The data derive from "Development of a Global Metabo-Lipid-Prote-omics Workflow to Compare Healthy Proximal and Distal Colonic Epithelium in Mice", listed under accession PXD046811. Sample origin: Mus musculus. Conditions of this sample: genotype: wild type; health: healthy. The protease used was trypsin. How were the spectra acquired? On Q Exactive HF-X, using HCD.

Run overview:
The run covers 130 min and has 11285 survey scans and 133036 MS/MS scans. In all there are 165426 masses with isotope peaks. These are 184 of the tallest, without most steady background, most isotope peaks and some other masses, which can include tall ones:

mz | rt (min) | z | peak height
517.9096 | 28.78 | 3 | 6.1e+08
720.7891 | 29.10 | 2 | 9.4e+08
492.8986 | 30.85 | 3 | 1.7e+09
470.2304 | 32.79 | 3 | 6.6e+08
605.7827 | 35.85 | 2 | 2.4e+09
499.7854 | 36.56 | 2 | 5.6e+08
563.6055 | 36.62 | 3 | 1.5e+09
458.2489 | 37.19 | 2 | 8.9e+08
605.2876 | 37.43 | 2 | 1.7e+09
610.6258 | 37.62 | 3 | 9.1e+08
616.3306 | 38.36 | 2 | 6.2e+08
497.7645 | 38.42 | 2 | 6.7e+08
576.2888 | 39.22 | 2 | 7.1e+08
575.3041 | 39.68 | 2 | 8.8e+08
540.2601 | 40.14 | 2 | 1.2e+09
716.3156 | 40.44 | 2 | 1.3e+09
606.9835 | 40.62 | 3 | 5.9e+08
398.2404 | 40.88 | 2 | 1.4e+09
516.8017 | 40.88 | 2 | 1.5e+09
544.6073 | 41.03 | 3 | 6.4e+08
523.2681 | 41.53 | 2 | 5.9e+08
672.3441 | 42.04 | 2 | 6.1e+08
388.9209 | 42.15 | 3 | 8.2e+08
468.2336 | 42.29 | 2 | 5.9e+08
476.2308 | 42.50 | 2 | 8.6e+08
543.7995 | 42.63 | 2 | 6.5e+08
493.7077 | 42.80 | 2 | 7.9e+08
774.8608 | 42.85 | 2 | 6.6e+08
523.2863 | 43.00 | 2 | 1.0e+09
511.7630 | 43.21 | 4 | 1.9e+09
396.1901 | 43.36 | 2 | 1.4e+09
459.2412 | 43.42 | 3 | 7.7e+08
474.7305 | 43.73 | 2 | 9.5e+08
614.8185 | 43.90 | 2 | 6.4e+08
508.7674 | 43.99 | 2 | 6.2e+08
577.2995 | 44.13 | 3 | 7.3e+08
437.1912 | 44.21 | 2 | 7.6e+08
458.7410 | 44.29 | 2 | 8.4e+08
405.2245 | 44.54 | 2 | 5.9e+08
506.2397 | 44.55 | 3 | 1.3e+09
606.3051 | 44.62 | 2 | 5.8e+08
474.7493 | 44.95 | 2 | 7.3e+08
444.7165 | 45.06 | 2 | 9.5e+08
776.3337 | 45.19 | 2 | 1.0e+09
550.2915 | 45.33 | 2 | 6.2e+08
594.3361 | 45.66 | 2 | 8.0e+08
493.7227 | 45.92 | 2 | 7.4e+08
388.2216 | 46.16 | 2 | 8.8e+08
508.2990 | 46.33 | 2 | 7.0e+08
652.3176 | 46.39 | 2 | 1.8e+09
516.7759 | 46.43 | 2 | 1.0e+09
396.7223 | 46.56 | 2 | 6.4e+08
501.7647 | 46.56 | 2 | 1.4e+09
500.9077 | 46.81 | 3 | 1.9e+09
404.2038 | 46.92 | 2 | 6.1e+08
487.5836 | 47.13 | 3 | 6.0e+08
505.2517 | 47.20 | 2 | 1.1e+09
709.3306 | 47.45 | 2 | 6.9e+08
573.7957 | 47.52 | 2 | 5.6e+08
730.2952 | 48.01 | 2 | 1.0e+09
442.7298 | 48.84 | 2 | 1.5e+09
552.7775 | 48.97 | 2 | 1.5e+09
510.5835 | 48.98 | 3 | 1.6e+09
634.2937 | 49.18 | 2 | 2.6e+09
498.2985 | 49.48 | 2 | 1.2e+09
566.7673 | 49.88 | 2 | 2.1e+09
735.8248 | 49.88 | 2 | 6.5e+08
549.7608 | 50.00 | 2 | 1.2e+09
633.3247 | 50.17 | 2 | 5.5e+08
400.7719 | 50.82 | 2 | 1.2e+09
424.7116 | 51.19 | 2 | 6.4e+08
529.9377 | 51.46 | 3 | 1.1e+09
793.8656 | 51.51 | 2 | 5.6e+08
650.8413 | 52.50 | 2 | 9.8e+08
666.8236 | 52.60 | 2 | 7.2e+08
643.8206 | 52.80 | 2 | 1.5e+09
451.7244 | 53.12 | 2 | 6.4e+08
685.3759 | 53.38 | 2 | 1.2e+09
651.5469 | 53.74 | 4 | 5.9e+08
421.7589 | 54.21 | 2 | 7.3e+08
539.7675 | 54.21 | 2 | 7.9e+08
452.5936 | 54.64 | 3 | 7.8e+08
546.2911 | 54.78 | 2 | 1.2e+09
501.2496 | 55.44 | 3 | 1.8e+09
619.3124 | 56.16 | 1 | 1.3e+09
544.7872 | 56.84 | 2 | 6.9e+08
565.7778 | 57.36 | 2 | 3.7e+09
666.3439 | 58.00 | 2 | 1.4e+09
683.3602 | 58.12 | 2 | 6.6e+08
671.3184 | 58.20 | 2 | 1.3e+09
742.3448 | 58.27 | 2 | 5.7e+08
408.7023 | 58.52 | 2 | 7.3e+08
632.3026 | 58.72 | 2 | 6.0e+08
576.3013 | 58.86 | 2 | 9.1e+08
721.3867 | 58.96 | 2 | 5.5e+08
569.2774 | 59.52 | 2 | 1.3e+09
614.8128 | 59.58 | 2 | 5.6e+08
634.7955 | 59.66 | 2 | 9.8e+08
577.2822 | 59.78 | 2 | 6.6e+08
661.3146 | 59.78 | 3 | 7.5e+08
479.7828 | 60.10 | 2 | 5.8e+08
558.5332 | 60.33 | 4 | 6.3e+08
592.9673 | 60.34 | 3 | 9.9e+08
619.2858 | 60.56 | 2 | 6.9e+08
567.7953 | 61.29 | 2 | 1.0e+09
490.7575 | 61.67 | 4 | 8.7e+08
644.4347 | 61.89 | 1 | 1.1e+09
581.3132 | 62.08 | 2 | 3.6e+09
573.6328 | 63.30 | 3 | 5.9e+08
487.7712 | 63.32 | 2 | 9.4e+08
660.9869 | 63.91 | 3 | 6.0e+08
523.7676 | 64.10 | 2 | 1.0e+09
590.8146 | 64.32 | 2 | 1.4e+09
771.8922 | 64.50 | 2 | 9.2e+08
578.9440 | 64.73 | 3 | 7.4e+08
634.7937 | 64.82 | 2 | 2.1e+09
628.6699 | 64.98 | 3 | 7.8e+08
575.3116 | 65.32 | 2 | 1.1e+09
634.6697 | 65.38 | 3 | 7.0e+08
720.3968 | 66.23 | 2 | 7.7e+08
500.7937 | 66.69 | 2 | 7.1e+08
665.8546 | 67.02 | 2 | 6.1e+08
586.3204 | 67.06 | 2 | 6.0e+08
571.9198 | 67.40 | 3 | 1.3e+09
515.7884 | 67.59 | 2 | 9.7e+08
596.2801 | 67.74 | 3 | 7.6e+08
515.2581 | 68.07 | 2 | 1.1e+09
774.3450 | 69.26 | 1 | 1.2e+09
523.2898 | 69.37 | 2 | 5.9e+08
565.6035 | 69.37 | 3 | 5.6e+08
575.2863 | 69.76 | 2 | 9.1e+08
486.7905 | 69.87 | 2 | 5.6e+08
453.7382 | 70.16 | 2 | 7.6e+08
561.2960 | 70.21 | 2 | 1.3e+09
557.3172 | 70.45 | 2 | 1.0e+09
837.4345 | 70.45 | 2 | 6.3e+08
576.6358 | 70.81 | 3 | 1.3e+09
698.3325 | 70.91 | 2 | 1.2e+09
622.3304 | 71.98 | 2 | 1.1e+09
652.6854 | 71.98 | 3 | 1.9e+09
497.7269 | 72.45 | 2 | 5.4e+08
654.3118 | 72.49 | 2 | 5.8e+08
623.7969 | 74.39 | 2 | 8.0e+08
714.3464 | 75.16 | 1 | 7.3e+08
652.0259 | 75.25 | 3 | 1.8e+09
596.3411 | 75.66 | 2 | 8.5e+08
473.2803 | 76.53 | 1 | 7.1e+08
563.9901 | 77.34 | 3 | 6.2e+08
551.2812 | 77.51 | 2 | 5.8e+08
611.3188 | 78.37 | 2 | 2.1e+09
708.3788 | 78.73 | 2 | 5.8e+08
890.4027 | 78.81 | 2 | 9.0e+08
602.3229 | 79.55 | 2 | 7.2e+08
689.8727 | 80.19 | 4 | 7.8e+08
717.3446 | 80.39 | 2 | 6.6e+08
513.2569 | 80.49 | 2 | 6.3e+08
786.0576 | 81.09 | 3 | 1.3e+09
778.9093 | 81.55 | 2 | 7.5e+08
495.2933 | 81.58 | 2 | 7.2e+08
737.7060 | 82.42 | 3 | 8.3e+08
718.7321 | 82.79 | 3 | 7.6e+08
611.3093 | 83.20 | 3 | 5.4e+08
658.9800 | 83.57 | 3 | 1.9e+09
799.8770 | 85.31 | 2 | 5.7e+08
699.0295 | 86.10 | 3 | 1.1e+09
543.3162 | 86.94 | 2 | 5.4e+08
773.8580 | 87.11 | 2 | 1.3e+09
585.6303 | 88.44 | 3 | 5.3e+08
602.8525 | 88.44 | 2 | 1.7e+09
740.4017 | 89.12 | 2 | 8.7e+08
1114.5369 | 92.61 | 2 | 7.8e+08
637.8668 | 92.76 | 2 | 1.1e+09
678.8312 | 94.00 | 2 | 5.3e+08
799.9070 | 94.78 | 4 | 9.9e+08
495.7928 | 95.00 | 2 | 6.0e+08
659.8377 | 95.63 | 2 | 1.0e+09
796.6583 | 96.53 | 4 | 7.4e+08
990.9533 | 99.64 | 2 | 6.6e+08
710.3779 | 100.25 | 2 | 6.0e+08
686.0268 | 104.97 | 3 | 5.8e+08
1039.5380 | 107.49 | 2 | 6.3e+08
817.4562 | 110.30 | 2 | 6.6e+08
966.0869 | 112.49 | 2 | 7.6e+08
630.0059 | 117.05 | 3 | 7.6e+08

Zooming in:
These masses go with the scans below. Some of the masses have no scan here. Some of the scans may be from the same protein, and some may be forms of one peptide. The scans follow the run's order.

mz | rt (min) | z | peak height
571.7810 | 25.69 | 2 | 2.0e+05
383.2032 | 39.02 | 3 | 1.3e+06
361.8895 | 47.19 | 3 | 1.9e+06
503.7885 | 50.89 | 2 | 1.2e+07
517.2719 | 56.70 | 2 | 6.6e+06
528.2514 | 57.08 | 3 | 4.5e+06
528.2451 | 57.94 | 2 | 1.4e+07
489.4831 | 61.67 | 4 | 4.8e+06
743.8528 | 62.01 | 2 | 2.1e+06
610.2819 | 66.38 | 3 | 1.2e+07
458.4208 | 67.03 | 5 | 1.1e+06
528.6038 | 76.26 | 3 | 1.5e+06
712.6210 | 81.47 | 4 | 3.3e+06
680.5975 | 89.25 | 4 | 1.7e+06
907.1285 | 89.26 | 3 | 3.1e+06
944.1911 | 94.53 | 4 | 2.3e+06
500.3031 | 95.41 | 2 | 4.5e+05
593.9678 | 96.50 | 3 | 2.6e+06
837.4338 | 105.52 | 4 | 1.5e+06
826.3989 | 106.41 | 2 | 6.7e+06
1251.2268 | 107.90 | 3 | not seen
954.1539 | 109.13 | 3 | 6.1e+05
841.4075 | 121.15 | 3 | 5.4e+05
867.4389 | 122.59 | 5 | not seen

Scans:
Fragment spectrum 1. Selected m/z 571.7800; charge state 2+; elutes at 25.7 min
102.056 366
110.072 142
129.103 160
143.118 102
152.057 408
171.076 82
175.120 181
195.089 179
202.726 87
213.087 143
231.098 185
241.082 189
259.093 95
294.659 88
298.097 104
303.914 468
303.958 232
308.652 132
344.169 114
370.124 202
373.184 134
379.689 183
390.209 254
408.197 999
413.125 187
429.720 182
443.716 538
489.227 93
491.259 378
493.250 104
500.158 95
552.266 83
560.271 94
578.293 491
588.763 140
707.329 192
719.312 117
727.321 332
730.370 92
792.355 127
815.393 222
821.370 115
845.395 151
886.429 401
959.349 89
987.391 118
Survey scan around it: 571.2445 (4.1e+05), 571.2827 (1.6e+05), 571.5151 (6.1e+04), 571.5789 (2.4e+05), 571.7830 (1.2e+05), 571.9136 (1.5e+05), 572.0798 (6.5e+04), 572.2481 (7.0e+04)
What each peak is: nothing assigned
Sequences that fit: unknown

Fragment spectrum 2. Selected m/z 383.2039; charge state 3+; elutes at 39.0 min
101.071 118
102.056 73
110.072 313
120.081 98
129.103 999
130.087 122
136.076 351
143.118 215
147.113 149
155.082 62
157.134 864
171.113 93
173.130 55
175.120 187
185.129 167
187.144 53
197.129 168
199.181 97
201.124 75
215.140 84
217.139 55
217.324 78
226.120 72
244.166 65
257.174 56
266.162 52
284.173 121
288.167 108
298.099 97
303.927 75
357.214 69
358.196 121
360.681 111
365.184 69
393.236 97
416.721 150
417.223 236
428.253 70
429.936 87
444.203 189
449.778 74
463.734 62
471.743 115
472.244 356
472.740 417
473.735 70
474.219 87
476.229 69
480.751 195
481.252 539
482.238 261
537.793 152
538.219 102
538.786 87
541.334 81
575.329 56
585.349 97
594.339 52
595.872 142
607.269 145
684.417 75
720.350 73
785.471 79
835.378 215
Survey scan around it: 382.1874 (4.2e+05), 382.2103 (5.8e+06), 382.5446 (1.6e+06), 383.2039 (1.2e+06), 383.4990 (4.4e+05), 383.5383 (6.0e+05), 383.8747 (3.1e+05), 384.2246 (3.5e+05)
What each peak is: {"129.103": "y1-H2O", "157.134": "a2", "136.076": "Y immonium", "110.072": "H immonium", "482.238": "y7++", "835.378": "y6", "444.203": "y3", "185.129": "b2", "147.113": "y1", "607.269": "y4", "130.087": "y1-NH3", "284.173": "y2", "360.681": "y5++", "538.786": "y8++", "541.334": "b5", "720.350": "y5", "428.253": "b4", "357.214": "internal-LKD", "266.162": "y2-H2O"}
Sequences that fit:
1) ALKDLYC[Carbamidomethyl]HK | 0.99
Protein: Cyclic AMP-responsive element-binding protein 1 (Creb1, Q01147) (or a close relative)

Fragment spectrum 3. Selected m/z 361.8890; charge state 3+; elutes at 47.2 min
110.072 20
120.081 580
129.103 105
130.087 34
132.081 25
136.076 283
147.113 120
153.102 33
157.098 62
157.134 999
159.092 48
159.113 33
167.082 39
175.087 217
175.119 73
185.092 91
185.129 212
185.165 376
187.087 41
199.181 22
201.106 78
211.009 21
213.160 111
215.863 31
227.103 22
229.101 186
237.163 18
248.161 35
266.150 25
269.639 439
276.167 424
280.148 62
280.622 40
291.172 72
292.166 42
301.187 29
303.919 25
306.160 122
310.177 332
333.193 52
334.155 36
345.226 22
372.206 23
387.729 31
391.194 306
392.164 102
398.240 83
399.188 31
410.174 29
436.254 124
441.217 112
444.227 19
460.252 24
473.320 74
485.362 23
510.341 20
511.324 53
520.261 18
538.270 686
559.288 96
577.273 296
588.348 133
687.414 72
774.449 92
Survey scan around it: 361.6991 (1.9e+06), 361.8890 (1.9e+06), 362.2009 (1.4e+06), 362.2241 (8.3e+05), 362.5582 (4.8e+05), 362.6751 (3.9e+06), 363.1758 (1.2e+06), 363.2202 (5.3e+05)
What each peak is: {"185.165": "a2", "588.348": "y5", "436.254": "y8++", "147.113": "y1", "213.160": "b2", "129.103": "y1-H2O", "774.449": "y7", "473.320": "y4", "291.172": "y8+++", "687.414": "y6", "130.087": "y1-NH3", "387.729": "y7++", "237.163": "y4++"}
Sequences that fit:
1) LVPSVN[Deamidated]GIRK | 0.90
Protein: C-1-tetrahydrofolate synthase, cytoplasmic (Mthfd1, Q922D8)

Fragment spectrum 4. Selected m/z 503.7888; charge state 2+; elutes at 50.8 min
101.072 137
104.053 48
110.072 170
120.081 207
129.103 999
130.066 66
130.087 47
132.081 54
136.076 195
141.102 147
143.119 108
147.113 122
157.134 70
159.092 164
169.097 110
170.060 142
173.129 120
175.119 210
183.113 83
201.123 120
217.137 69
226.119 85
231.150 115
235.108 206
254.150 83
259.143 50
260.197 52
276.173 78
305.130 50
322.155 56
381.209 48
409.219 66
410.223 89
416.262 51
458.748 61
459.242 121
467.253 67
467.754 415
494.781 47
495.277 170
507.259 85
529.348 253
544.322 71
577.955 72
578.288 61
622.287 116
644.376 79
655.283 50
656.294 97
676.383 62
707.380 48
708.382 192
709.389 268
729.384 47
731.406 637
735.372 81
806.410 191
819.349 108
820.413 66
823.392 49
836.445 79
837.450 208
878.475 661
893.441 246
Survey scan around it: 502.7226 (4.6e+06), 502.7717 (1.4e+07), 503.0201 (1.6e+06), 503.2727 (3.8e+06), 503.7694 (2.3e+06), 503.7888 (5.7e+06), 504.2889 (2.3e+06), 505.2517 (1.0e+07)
What each peak is: {"878.475": "y7", "731.406": "y6", "529.348": "y4", "175.119": "y1", "120.081": "F immonium", "495.277": "p-NH3++", "101.072": "Q immonium", "644.376": "y5", "276.173": "b2", "416.262": "y3", "259.143": "b2-NH3", "494.781": "p-H2O++"}
Sequences that fit:
1) KFSDIQIR | 0.99
Protein: C-1-tetrahydrofolate synthase, cytoplasmic (Mthfd1, Q922D8)

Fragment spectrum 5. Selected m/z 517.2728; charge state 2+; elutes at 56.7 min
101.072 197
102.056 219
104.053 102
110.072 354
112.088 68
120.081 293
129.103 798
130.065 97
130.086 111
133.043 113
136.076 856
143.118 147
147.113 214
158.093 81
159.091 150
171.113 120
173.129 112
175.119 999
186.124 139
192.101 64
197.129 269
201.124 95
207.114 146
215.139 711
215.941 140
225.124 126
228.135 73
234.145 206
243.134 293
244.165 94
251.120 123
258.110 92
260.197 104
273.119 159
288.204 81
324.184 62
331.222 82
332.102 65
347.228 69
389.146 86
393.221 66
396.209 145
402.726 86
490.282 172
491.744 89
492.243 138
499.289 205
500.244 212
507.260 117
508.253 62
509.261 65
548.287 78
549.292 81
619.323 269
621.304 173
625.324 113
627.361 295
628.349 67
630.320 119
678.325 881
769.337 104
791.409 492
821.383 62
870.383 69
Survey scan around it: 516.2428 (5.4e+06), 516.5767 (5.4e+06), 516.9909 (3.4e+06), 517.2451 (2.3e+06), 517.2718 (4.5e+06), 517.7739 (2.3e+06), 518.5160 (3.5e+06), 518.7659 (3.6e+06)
What each peak is: {"678.325": "y6", "129.103": "y1-H2O", "215.139": "a2", "791.409": "y7", "243.134": "b2", "102.056": "a1", "147.113": "y1", "234.145": "y2", "621.304": "y5", "396.209": "y7++", "225.124": "b2-H2O", "507.260": "y4", "133.043": "C(cam) immonium", "130.086": "y1-NH3", "347.228": "y3", "332.102": "internal-GNC[Carbamidomethyl]"}
Sequences that fit:
1) ELLGNC[Carbamidomethyl]LSK | 0.99
Protein: Rab15 effector protein (Rep15, Q9D7T1)

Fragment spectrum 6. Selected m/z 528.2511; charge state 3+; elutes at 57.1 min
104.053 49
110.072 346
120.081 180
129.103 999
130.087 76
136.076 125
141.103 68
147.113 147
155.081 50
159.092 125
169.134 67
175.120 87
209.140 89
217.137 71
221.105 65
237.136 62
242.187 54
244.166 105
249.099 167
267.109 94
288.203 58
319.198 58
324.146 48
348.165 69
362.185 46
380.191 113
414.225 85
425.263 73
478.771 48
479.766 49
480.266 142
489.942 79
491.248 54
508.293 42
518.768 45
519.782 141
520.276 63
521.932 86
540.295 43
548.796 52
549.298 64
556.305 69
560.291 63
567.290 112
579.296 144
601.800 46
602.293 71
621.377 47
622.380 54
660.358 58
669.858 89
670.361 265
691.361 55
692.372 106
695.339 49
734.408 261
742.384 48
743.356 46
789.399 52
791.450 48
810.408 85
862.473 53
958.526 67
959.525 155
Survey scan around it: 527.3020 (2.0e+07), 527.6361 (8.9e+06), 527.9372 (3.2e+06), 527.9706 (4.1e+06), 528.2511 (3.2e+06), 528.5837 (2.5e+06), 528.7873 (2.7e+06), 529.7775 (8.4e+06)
What each peak is: {"110.072": "H immonium", "159.092": "W immonium", "209.140": "a2", "175.120": "y1", "425.263": "y3", "556.305": "y4", "237.136": "b2", "288.203": "y2", "104.053": "M immonium", "742.384": "y5"}
Sequences that fit:
1) HVMSNTGNWMHIR | 0.99
Protein: Nucleoporin NUP35 (Nup35, Q8R4R6)
Looks chimeric with: IKIEHPGLSIGDTAK [z=3] - y1 147.113, b2 242.187, y3 319.198, y5 491.248, b5 621.377, y7 691.361, y10 958.526

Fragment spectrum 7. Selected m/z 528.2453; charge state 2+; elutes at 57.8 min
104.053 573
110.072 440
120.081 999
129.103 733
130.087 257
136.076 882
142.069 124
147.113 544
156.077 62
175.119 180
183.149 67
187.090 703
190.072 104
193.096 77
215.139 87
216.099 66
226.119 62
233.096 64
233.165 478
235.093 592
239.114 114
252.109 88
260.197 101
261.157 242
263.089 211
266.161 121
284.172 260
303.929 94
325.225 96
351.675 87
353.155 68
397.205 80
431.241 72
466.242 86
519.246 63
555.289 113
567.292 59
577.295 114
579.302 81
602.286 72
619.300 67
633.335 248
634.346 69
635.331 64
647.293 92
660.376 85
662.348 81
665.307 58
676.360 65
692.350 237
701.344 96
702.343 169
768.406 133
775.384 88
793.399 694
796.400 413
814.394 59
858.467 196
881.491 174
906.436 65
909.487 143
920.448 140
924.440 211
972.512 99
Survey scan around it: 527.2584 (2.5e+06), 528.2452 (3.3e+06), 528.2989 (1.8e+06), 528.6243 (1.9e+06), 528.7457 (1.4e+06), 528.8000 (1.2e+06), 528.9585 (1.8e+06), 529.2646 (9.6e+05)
What each peak is: {"120.081": "F immonium", "129.103": "y1-H2O", "793.399": "y7", "235.093": "a2", "104.053": "M immonium", "147.113": "y1", "110.072": "H immonium", "284.172": "y2", "130.087": "y1-NH3", "692.350": "y6", "263.089": "b2", "924.440": "y8", "266.161": "y2-H2O", "775.384": "y7-H2O", "397.205": "y7++", "431.241": "y3", "216.099": "internal-TGG", "906.436": "y8-H2O", "233.096": "internal-MT", "635.331": "y5"}
Sequences that fit:
1) MMTGGFFHK | 0.99
Protein: 4-aminobutyrate aminotransferase, mitochondrial (Abat, P61922)

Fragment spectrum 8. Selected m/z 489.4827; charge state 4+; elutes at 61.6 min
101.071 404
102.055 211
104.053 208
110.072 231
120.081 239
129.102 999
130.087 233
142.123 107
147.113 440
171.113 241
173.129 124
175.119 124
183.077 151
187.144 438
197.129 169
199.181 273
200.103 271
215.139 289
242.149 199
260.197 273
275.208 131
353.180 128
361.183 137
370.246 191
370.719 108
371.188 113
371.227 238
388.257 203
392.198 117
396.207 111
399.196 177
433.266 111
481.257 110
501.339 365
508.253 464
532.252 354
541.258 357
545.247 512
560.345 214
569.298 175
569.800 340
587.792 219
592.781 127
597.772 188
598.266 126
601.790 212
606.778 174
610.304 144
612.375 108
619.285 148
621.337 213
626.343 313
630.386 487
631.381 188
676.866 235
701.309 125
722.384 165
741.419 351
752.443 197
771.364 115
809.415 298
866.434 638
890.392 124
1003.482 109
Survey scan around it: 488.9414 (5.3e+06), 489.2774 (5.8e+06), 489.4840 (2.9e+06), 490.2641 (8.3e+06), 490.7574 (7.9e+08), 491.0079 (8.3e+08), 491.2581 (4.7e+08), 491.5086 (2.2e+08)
What each peak is: {"129.102": "a2", "147.113": "y1", "120.081": "F immonium", "130.087": "y1-NH3", "102.055": "E immonium", "104.053": "M immonium", "399.196": "y6++", "619.285": "y17+++", "771.364": "y13++"}
Sequences that fit:
1) VGGAEGTKLDDDFKDMEK | 0.60
2) anything else | 0.40
Protein: Endophilin-A2 (Sh3gl1, Q62419), if the peptide is right

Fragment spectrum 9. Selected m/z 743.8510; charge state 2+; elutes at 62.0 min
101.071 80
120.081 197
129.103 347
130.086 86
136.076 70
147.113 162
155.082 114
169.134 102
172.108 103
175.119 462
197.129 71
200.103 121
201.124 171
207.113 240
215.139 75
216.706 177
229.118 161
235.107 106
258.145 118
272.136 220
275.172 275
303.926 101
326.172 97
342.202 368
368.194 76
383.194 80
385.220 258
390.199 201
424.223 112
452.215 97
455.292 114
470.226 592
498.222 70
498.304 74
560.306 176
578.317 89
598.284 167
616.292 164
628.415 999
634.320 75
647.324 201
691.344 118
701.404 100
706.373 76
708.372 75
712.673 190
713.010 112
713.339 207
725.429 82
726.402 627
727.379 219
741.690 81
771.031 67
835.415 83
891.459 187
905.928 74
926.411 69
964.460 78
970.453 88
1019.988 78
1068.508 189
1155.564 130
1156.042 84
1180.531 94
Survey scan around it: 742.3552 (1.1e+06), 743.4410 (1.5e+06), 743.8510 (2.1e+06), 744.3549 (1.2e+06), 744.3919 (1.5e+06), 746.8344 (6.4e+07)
What each peak is: nothing assigned
Sequences that fit: no reliable match

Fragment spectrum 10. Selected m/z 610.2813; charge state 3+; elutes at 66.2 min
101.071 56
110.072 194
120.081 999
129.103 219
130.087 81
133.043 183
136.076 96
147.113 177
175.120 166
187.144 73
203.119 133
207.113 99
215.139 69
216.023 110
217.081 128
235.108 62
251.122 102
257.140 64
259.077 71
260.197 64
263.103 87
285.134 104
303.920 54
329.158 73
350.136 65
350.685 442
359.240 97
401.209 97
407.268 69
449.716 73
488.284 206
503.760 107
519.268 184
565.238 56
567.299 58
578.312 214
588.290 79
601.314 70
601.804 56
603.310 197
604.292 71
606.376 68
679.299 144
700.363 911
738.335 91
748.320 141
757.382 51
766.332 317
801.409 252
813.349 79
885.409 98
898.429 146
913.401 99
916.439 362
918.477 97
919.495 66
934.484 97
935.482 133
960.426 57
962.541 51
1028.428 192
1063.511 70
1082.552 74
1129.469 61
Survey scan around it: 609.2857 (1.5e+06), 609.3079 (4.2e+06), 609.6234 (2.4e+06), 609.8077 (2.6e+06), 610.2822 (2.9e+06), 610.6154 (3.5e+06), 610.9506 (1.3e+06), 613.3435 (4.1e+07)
What each peak is: {"120.081": "F immonium", "700.363": "y6", "350.685": "y6++", "916.439": "y8", "766.332": "b7", "801.409": "y7", "488.284": "y4", "603.310": "y5", "1028.428": "b9", "519.268": "b5", "133.043": "C(cam) immonium", "175.120": "y1", "898.429": "y8-H2O", "679.299": "b6", "748.320": "b7-H2O", "217.081": "internal-DT", "207.113": "internal-SF-CO", "913.401": "b8", "885.409": "a8", "359.240": "y3", "401.209": "y7++", "738.335": "a7", "263.103": "internal-FD", "449.716": "y8-H2O++", "1063.511": "y9", "350.136": "internal-SFD", "235.108": "internal-SF", "1129.469": "b10", "565.238": "b10++"}
Sequences that fit:
1) GRGTFC[Carbamidomethyl]SFDTPDEAIR | 0.99
Protein: 4-aminobutyrate aminotransferase, mitochondrial (Abat, P61922)

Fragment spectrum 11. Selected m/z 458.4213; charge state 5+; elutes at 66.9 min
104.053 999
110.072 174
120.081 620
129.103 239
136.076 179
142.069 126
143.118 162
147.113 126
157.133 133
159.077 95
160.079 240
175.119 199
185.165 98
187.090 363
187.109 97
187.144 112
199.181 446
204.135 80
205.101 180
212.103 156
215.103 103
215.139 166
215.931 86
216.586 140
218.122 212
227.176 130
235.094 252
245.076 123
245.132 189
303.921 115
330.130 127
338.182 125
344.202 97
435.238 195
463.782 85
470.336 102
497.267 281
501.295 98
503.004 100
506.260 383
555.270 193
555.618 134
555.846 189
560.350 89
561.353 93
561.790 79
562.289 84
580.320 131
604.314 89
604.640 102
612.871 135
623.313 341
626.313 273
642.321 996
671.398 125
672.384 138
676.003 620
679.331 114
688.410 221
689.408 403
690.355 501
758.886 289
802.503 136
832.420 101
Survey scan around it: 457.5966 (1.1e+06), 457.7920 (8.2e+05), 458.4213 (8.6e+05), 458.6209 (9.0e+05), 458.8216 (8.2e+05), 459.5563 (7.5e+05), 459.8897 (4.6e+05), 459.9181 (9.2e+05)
What each peak is: {"104.053": "M immonium", "642.321": "y16+++", "120.081": "F immonium", "676.003": "y17+++", "690.355": "y6", "506.260": "y12+++", "623.313": "y15+++", "758.886": "y12++", "497.267": "y8++", "626.313": "y10++", "235.094": "a2", "218.122": "y3++", "175.119": "y1", "435.238": "y3", "136.076": "Y immonium", "110.072": "H immonium", "338.182": "y2", "245.076": "b2-H2O", "832.420": "y13++", "159.077": "internal-TG", "562.289": "y9++ M+1", "561.790": "y9++"}
Sequences that fit:
1) MMTGGFFHKEEFRPSAPYR | 0.99
Protein: 4-aminobutyrate aminotransferase, mitochondrial (Abat, P61922)

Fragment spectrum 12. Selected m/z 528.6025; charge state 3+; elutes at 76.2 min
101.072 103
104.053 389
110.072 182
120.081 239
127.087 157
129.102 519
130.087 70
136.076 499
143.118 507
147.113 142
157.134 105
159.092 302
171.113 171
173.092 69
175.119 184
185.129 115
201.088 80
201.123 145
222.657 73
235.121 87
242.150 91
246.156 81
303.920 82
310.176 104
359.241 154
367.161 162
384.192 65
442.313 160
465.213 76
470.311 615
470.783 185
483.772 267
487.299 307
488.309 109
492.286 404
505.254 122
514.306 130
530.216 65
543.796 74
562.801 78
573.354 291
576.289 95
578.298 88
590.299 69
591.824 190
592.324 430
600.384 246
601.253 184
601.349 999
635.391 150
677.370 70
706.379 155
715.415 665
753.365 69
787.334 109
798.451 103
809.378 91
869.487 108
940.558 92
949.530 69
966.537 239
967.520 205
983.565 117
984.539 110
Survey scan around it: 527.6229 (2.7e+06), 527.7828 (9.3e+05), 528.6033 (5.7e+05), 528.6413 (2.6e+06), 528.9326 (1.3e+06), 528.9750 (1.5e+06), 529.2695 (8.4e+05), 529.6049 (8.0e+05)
What each peak is: {"136.076": "Y immonium", "159.092": "W immonium", "120.081": "F immonium", "175.119": "y1", "505.254": "y4", "101.072": "Q immonium", "576.289": "y5"}
Sequences that fit:
1) KYGVAVQDFAGSWR | 0.60
2) anything else | 0.40
Protein: Calmin (Clmn, Q8C5W0), if the peptide is right

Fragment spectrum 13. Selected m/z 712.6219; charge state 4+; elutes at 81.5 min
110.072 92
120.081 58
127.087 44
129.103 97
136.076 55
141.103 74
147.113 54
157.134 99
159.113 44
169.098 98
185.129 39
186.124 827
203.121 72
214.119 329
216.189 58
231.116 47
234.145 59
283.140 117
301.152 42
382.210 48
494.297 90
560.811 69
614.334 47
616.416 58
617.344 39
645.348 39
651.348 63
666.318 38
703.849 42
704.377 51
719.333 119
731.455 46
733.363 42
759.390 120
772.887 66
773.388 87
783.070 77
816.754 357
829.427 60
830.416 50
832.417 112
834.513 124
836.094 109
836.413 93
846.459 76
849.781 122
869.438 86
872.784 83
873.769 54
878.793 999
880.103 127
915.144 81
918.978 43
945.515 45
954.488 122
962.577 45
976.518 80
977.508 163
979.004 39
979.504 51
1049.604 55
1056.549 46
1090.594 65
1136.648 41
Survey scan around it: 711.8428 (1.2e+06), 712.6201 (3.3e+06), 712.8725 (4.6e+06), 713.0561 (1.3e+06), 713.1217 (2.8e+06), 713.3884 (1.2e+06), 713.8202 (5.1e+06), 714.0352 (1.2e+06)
What each peak is: {"878.793": "y25+++", "186.124": "a2", "816.754": "y23+++", "214.119": "b2", "977.508": "y8", "849.781": "y24+++", "759.390": "y21+++", "283.140": "b3-H2O", "129.103": "y1-H2O", "836.413": "y16-H2O++", "110.072": "H immonium", "773.388": "y14++", "783.070": "y22+++", "846.459": "y7", "1090.594": "y9", "120.081": "F immonium", "616.416": "y5", "136.076": "Y immonium", "147.113": "y1", "979.504": "y19++ M+1", "382.210": "b4-H2O", "614.334": "y10++", "301.152": "b3", "979.004": "y19++"}
Sequences that fit:
1) NVSVTAYRPLGGSGGGFHLMDDTVIRK | 0.99
Protein: 1,5-anhydro-D-fructose reductase (Akr1e2, Q9DCT1)

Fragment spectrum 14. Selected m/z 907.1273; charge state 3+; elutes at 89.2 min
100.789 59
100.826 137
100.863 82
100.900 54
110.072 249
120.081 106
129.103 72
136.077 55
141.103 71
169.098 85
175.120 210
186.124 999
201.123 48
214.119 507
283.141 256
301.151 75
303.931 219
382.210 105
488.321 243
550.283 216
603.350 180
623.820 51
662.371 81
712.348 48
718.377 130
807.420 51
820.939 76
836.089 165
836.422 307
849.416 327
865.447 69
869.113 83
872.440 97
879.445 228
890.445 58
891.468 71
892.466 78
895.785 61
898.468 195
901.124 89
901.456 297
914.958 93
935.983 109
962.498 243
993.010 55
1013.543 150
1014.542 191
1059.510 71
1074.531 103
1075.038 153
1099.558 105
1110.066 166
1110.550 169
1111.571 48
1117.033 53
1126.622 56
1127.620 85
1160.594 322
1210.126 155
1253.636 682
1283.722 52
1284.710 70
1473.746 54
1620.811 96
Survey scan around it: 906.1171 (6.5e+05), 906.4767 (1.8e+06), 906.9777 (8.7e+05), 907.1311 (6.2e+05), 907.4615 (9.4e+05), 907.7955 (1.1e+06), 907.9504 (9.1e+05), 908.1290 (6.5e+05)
Relative to scan 13, the neutral mass is about 128.10 Da lighter. The peaks in common include that scan's b2 and b3. Shifted by that mass, divided by the ion's charge: scan 13's y5 to 488.321 (y4 here), y7 to 718.377 (y6 here), y8 to 849.416 (y7 here), y9 to 962.498 (y8 here), y10++ to 550.283 (y9++ here).
What each peak is: {"186.124": "a2", "1253.636": "y24++", "214.119": "b2", "849.416": "y7", "1160.594": "y22++", "836.422": "y24+++ M+1", "901.456": "p-NH3+++", "283.141": "b3-H2O", "110.072": "H immonium", "962.498": "y8", "488.321": "y4", "879.445": "b18++", "550.283": "y9++", "175.120": "y1", "603.350": "y5", "1110.066": "y21++", "836.089": "y24+++", "1210.126": "y23++", "1075.038": "y20++ M+1", "718.377": "y6", "935.983": "b19++", "120.081": "F immonium", "382.210": "b4-H2O", "1099.558": "y9", "1074.531": "y20++", "1620.811": "b17", "914.958": "y18++", "901.124": "p-H2O+++", "869.113": "y25+++", "892.466": "b8 M+1", "301.151": "b3", "891.468": "b8", "993.010": "y19++", "136.077": "Y immonium", "1473.746": "b16", "623.820": "y10++", "201.123": "internal-VT"}
Sequences that fit:
1) NVSVTAYRPLGGSGGGFHLMDDTVIR | 0.99
Protein: 1,5-anhydro-D-fructose reductase (Akr1e2, Q9DCT1)

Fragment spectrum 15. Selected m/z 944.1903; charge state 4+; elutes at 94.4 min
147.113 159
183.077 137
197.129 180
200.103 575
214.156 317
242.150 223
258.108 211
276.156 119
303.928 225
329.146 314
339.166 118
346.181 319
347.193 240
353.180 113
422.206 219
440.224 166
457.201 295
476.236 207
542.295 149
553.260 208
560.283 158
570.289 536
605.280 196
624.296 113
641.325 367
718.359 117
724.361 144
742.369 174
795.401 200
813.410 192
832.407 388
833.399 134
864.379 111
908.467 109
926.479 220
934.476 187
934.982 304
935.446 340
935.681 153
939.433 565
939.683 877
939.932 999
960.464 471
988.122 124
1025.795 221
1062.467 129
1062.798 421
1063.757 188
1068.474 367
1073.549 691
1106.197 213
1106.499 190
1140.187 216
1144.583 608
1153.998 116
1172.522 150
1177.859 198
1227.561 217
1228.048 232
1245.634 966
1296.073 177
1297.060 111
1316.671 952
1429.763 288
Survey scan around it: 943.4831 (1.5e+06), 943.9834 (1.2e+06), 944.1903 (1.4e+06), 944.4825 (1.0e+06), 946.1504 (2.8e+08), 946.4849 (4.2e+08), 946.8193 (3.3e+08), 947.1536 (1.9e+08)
What each peak is: {"939.932": "p-NH3++++", "939.683": "p-H2O++++", "346.181": "y3", "214.156": "a2", "329.146": "y6-H2O++", "242.150": "b2", "1227.561": "y20++", "1140.187": "y29+++", "795.401": "b7-H2O", "813.410": "b7", "1106.499": "y28+++", "1296.073": "y21++", "560.283": "y5", "724.361": "y13-NH3++", "339.166": "b3-NH3", "1153.998": "y19++", "1297.060": "b22-NH3++", "864.379": "y21+++"}
Sequences that fit:
1) QLNTIQN[Deamidated]AEAVHFFC[Carbamidomethyl]NYEESRGNYLVDVDGNR | 0.40
2) QLN[Deamidated]TIQNAEAVHFFC[Carbamidomethyl]NYEESRGNYLVDVDGNR | 0.15
3) QLNTIQNAEAVHFFC[Carbamidomethyl]NYEESRGNYLVDVDGNR at M+1 | 0.15
4) anything else | 0.30
Protein: 4-aminobutyrate aminotransferase, mitochondrial (Abat, P61922), if the peptide is right

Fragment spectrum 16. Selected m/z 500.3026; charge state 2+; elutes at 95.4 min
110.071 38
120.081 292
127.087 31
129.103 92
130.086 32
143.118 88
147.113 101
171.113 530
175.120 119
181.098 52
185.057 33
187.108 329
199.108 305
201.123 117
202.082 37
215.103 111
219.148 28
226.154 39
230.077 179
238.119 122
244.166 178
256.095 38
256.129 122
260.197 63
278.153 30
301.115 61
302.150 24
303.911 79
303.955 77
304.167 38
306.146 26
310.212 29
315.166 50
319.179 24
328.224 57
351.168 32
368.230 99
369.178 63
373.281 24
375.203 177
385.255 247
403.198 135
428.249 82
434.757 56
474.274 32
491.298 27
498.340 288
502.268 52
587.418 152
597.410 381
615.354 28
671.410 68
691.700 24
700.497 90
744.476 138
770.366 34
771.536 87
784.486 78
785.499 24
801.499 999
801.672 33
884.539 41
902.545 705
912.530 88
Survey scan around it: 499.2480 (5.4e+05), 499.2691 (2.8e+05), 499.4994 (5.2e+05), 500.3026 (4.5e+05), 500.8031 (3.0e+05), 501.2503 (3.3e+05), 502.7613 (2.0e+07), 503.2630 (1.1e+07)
What each peak is: {"801.499": "y7", "902.545": "y8", "171.113": "a2", "597.410": "y5", "199.108": "b2", "120.081": "F immonium", "498.340": "y4", "385.255": "y3", "375.203": "a4", "744.476": "y6", "403.198": "b4", "256.129": "b3", "238.119": "b3-H2O", "175.120": "y1", "368.230": "y3-NH3", "181.098": "b2-H2O", "502.268": "b5", "884.539": "y8-H2O", "304.167": "internal-GFV", "474.274": "a5", "310.212": "internal-VLP", "615.354": "b6", "491.298": "p-H2O++", "306.146": "internal-TGF"}
Sequences that fit:
1) PTGFVLPIR | 0.99
Protein: C-1-tetrahydrofolate synthase, cytoplasmic (Mthfd1, Q922D8)

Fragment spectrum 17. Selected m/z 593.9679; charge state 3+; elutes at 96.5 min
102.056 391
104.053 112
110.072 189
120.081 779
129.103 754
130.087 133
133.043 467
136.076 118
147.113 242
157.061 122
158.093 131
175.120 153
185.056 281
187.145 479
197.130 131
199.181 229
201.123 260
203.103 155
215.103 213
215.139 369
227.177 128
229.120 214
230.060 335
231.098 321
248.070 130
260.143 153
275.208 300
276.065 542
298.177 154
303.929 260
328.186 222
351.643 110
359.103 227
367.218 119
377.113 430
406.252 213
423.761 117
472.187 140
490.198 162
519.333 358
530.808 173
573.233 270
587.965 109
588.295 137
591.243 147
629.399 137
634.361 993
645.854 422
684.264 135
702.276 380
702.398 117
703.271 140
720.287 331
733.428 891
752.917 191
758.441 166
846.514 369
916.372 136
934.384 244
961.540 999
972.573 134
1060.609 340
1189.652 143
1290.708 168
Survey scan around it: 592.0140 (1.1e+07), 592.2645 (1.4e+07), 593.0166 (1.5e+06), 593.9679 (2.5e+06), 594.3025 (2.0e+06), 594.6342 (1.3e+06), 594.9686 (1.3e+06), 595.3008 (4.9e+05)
What each peak is: {"961.540": "y8", "634.361": "y5", "733.428": "y6", "129.103": "y1-H2O", "276.065": "b2", "187.145": "internal-TL-CO", "133.043": "a1", "377.113": "b3", "645.854": "y11++", "102.056": "E immonium", "702.276": "b6-H2O", "215.139": "internal-TL", "846.514": "y7", "519.333": "y4", "1060.609": "y9", "720.287": "b6", "231.098": "internal-TE", "275.208": "y2", "573.233": "b5-H2O", "201.123": "internal-EV-CO", "934.384": "b8", "147.113": "y1", "359.103": "b3-H2O", "328.186": "internal-VDL", "229.120": "internal-EV", "406.252": "y3", "215.103": "internal-VD", "752.917": "y13++", "530.808": "y9++", "1290.708": "y11", "490.198": "b4", "203.103": "internal-TE-CO", "260.143": "internal-MK", "591.243": "b5", "1189.652": "y10", "472.187": "b4-H2O", "588.295": "p-NH3+++", "916.372": "b8-H2O", "130.087": "y1-NH3", "197.130": "internal-TL-H2O", "248.070": "a2", "367.218": "y6++", "702.398": "y12++", "423.761": "y7++", "104.053": "M immonium", "587.965": "p-H2O+++"}
Sequences that fit:
1) C[Carbamidomethyl]DTLTEVDLVDLMKK | 0.99
Protein: Carbonyl reductase [NADPH] 3 (Cbr3, Q8K354)

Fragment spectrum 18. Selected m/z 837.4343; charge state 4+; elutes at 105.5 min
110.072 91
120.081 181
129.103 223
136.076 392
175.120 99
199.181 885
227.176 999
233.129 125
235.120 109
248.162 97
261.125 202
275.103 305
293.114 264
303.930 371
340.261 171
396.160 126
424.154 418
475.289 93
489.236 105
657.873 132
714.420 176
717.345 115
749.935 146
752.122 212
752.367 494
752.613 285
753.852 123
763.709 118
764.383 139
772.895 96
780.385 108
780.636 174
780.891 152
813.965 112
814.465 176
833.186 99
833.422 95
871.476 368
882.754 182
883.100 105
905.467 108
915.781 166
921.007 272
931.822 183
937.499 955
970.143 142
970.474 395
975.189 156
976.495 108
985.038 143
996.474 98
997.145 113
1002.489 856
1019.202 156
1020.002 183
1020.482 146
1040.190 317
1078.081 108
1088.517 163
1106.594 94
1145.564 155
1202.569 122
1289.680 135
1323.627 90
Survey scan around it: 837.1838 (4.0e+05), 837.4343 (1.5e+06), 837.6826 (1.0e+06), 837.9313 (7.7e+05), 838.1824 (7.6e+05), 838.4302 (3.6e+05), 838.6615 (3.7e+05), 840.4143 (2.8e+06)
What each peak is: {"937.499": "y24+++", "424.154": "b3", "136.076": "Y immonium", "871.476": "y15++", "275.103": "b2-H2O", "921.007": "y16++", "293.114": "b2", "814.465": "y14++ M+1", "714.420": "y12++", "975.189": "y25+++", "749.935": "y13++", "985.038": "y17++", "657.873": "y11++", "396.160": "a3", "753.852": "b12++", "813.965": "y14++", "1078.081": "y18++", "175.120": "y1", "833.186": "p-NH3++++", "1106.594": "y19++", "110.072": "H immonium"}
Sequences that fit:
1) [Acetyl]-SYMLPHLHNGWQVDQAILSEEDRVVVIR | 0.90
Protein: Thioredoxin-like protein 4A (Txnl4a, P83877)

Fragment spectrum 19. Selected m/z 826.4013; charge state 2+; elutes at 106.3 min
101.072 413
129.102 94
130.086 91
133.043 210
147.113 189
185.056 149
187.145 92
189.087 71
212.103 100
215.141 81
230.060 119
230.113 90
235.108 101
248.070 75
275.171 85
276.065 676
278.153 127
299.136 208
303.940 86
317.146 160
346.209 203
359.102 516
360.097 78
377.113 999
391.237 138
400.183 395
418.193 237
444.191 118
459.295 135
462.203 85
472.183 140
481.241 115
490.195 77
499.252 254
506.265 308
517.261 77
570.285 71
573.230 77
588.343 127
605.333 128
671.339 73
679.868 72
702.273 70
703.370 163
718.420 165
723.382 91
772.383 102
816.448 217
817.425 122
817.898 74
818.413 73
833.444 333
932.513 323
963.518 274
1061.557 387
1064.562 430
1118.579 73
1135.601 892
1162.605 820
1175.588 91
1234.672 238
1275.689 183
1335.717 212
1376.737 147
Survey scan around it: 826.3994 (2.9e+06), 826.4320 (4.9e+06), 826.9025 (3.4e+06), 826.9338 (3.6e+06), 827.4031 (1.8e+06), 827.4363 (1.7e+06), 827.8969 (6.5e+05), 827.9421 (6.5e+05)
Against scan 17, this peptide measures about 128.09 Da lighter. Recurring here: scan 17's b2, b3, b4 and y1. Moved by the same mass: that scan's y3 to 278.153 (y2 here), y4 to 391.237 (y3 here), y5 to 506.265 (y4 here), y6 to 605.333 (y5 here), y7 to 718.420 (y6 here).
What each peak is: {"377.113": "b3", "1162.605": "y10", "276.065": "b2", "359.102": "b3-H2O", "1061.557": "y9", "833.444": "y7", "932.513": "y8", "506.265": "y4", "133.043": "a1", "147.113": "y1", "1275.689": "y11", "718.420": "y6", "1376.737": "y12", "472.183": "b4-H2O", "391.237": "y3", "605.333": "y5", "278.153": "y2", "129.102": "y1-H2O", "187.145": "internal-TL-CO", "130.086": "y1-NH3", "462.203": "a4", "215.141": "internal-TL", "490.195": "b4", "573.230": "b5-H2O", "248.070": "a2", "679.868": "y12-H2O++", "702.273": "b6-H2O"}
Sequences that fit:
1) C[Carbamidomethyl]DTLTEVDLVDLMK | 0.99
Protein: Carbonyl reductase [NADPH] 3 (Cbr3, Q8K354)
Looks chimeric with: TSQTVATFLDELAQK [z=2] - b2 189.087, y2 275.171, b3 317.146, y3 346.209, b4 418.193, y4 459.295, b5 517.261, y7 816.448, y8 963.518, y9 1064.562, y10 1135.601, y11 1234.672, y12 1335.717

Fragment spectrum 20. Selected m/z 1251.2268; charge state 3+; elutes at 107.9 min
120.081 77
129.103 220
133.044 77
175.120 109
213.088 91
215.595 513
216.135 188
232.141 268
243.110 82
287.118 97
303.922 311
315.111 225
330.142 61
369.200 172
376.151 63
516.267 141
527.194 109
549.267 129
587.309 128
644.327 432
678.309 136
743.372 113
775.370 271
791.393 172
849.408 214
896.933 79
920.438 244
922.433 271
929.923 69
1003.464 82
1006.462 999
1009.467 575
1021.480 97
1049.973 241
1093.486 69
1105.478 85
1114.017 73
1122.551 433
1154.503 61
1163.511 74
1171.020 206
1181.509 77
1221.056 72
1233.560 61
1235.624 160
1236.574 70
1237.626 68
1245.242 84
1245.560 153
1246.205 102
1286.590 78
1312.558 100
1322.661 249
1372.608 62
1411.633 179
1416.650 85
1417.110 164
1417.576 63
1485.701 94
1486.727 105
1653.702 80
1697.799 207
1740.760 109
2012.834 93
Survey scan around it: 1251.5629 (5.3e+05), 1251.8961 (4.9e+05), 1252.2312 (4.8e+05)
What each peak is: {"1006.462": "y18++", "1009.467": "y9", "1122.551": "y10", "644.327": "y6", "775.370": "y7", "922.433": "y8", "232.141": "y2", "1322.661": "y12", "920.438": "b8", "1049.973": "y19++", "315.111": "internal-PGC[Carbamidomethyl]", "849.408": "y15++", "1697.799": "y15", "1171.020": "y21++", "216.135": "internal-SK", "1411.633": "b12", "369.200": "y3", "791.393": "b7", "1235.624": "y11", "1245.560": "p-NH3+++", "516.267": "y4", "678.309": "b6", "549.267": "b5", "587.309": "y5", "743.372": "y13++", "175.120": "y1", "527.194": "internal-PGC[Carbamidomethyl]PD", "1740.760": "b15", "1312.558": "b11", "1021.480": "b9", "213.088": "internal-PD", "1105.478": "y20-NH3++", "1245.242": "p-H2O+++", "243.110": "internal-NQ", "1003.464": "b9-H2O", "1653.702": "b14", "120.081": "F immonium", "1181.509": "b10", "133.044": "C(cam) immonium", "1163.511": "b10-H2O", "1114.017": "y20++", "376.151": "internal-PDY", "330.142": "internal-NQS"}
Sequences that fit:
1) GFSKEELETC[Carbamidomethyl]MVNQSPGC[Carbamidomethyl]PDYSILSFMGAFHGR | 0.99
Protein: 4-aminobutyrate aminotransferase, mitochondrial (Abat, P61922)

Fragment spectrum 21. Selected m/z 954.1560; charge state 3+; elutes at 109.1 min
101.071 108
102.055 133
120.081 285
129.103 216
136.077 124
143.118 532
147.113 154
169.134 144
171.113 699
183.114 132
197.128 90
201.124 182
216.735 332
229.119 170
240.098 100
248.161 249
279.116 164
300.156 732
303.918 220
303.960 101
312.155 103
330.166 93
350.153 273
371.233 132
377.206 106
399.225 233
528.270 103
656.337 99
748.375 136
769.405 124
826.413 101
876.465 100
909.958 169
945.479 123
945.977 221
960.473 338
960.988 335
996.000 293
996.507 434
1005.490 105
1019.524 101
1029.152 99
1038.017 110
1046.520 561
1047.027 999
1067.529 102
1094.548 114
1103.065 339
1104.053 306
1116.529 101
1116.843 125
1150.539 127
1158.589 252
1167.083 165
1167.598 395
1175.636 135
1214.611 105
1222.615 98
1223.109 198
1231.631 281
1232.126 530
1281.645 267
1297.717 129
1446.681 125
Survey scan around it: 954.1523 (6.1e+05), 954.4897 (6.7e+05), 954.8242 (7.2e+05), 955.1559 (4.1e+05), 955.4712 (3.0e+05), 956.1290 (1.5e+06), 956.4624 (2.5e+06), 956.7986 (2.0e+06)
What each peak is: {"1047.027": "y17++ M+1", "300.156": "b3", "171.113": "b2", "1046.520": "y17++", "143.118": "a2", "1232.126": "y20++ M+1", "996.507": "y16++ M+1", "1103.065": "y18++", "960.473": "y15++", "996.000": "y16++", "1231.631": "y20++", "1158.589": "y9-NH3", "248.161": "y2", "399.225": "b4", "129.103": "y1-H2O", "1223.109": "y20-NH3++", "201.124": "internal-EV-CO", "229.119": "internal-EV", "909.958": "y14++", "1167.083": "y19++", "147.113": "y1", "748.375": "y6", "1175.636": "y9", "102.055": "E immonium", "371.233": "a4", "769.405": "b7", "1094.548": "y18-NH3++", "1038.017": "y17-NH3++", "101.071": "Q immonium", "377.206": "y3", "528.270": "b5", "876.465": "y7", "656.337": "b6", "1222.615": "y20-H2O++"}
Sequences that fit:
1) GLEVEQLTATC[Carbamidomethyl]QNLQWLKEELETK | 0.99
Protein: Myomegalin (Pde4dip, Q80YT7)

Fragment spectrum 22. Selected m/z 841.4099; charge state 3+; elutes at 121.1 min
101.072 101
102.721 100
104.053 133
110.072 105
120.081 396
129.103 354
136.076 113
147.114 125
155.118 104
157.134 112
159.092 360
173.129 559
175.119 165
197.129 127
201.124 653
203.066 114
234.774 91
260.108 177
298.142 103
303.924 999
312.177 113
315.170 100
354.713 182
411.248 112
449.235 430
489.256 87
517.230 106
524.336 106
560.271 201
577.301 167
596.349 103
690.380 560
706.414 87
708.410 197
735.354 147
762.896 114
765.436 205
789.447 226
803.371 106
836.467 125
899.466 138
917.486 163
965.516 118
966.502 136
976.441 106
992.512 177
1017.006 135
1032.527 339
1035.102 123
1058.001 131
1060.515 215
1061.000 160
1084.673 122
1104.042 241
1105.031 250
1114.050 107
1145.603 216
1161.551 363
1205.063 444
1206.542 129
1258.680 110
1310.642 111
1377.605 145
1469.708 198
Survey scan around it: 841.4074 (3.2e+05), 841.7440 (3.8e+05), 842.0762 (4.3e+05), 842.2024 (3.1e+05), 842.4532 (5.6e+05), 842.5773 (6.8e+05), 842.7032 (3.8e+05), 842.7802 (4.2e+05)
What each peak is: {"201.124": "b2", "690.380": "y7", "173.129": "a2", "1205.063": "y22++", "449.235": "y5", "120.081": "F immonium", "1161.551": "y21++", "129.103": "y1-H2O", "1032.527": "y10", "1104.042": "y20++", "789.447": "y8", "1145.603": "y11", "1060.515": "y19++", "560.271": "y6-NH3", "577.301": "y6", "1377.605": "b12", "1017.006": "y18++", "104.053": "M immonium", "147.114": "y1", "762.896": "y14++", "203.066": "internal-SD", "1258.680": "y12", "803.371": "b14++", "110.072": "H immonium", "298.142": "b3-H2O", "101.072": "Q immonium"}
Sequences that fit:
1) LSDSSTEFMHEIIDQVLQGSTGK | 0.99
Protein: Calmin (Clmn, Q8C5W0)

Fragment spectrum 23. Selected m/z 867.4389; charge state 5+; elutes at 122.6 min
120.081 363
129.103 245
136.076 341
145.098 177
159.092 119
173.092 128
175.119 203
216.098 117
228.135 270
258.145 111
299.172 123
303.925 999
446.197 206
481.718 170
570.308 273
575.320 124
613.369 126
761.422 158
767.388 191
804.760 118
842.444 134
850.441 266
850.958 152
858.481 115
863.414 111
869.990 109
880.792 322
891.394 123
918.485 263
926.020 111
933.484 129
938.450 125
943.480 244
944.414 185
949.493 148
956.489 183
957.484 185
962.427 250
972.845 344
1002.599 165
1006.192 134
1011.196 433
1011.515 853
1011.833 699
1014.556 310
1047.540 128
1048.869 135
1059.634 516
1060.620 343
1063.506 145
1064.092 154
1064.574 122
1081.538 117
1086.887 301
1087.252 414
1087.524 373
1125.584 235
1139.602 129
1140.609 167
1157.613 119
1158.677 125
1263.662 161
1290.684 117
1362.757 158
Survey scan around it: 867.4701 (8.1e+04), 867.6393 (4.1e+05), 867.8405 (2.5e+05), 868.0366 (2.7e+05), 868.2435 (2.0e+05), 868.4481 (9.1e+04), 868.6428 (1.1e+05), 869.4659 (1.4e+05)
What each peak is: {"1011.196": "y25+++", "120.081": "F immonium", "972.845": "y24+++", "136.076": "Y immonium", "880.792": "y22+++", "1086.887": "y27+++", "570.308": "y10++", "850.441": "y15++", "918.485": "y23+++", "962.427": "b9", "943.480": "y16++", "175.119": "y1", "944.414": "b9-H2O", "145.098": "a2", "1140.609": "y10 M+1", "1048.869": "y26+++", "842.444": "y21+++", "1139.602": "y10", "173.092": "b2", "613.369": "y5", "299.172": "internal-ALN", "891.394": "b8", "159.092": "W immonium", "804.760": "y20+++"}
Sequences that fit:
1) TAC[Carbamidomethyl]TNTLEALNLDYLDLYLIHWPMGFKPGEKDIPLDR | 0.90
Protein: 1,5-anhydro-D-fructose reductase (Akr1e2, Q9DCT1)

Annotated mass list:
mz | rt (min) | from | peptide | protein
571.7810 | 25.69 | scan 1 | unknown | -
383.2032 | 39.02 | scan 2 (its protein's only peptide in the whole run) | ALKDLYC[Carbamidomethyl]HK | Creb1 (or a close relative) (rests on one peptide)
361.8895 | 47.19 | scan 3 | LVPSVN[Deamidated]GIRK | Mthfd1
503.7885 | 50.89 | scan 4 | KFSDIQIR | Mthfd1
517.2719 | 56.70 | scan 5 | ELLGNC[Carbamidomethyl]LSK | Rep15
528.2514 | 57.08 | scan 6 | HVMSNTGNWMHIR | Nup35
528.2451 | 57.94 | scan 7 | MMTGGFFHK | Abat
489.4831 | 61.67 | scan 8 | VGGAEGTKLDDDFKDMEK (uncertain) | Sh3gl1, if the peptide is right
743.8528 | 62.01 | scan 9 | unknown | -
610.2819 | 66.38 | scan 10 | GRGTFC[Carbamidomethyl]SFDTPDEAIR | Abat
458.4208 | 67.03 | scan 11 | MMTGGFFHKEEFRPSAPYR | Abat
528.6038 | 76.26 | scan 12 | KYGVAVQDFAGSWR (uncertain) | Clmn, if the peptide is right
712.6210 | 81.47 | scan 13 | NVSVTAYRPLGGSGGGFHLMDDTVIRK | Akr1e2
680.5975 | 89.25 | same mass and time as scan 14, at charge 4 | NVSVTAYRPLGGSGGGFHLMDDTVIR | Akr1e2
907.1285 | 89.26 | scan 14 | NVSVTAYRPLGGSGGGFHLMDDTVIR | Akr1e2
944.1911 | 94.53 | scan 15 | QLNTIQN[Deamidated]AEAVHFFC[Carbamidomethyl]NYEESRGNYLVDVDGNR (only a guess) | Abat, if the peptide is right
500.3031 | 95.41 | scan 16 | PTGFVLPIR | Mthfd1
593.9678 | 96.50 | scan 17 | C[Carbamidomethyl]DTLTEVDLVDLMKK | Cbr3
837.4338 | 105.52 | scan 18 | [Acetyl]-SYMLPHLHNGWQVDQAILSEEDRVVVIR | Txnl4a
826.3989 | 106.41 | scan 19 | C[Carbamidomethyl]DTLTEVDLVDLMK | Cbr3
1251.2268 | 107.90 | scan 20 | GFSKEELETC[Carbamidomethyl]MVNQSPGC[Carbamidomethyl]PDYSILSFMGAFHGR | Abat
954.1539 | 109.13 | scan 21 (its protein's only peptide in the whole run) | GLEVEQLTATC[Carbamidomethyl]QNLQWLKEELETK | Pde4dip (rests on one peptide)
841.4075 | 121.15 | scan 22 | LSDSSTEFMHEIIDQVLQGSTGK | Clmn
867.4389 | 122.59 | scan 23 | TAC[Carbamidomethyl]TNTLEALNLDYLDLYLIHWPMGFKPGEKDIPLDR | Akr1e2

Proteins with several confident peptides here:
- Scans 3, 4 and 16: 3 peptides of C-1-tetrahydrofolate synthase, cytoplasmic (Mthfd1, Q922D8). These scans cover residues 479-495 and 881-889 of its 935 residues.
- Scans 7, 10, 11 and 20: 4 peptides of 4-aminobutyrate aminotransferase, mitochondrial (Abat, P61922). These scans cover residues 188-220, 359-377 and 435-450 of its 500 residues. Scan 15 may belong here too.
- Scans 13, 14 and 23: 3 peptides of 1,5-anhydro-D-fructose reductase (Akr1e2, Q9DCT1). These scans cover residues 82-118 and 195-221 of its 301 residues.
- Scans 17 and 19: 2 peptides of Carbonyl reductase [NADPH] 3 (Cbr3, Q8K354). These scans cover residues 160-174 of its 277 residues.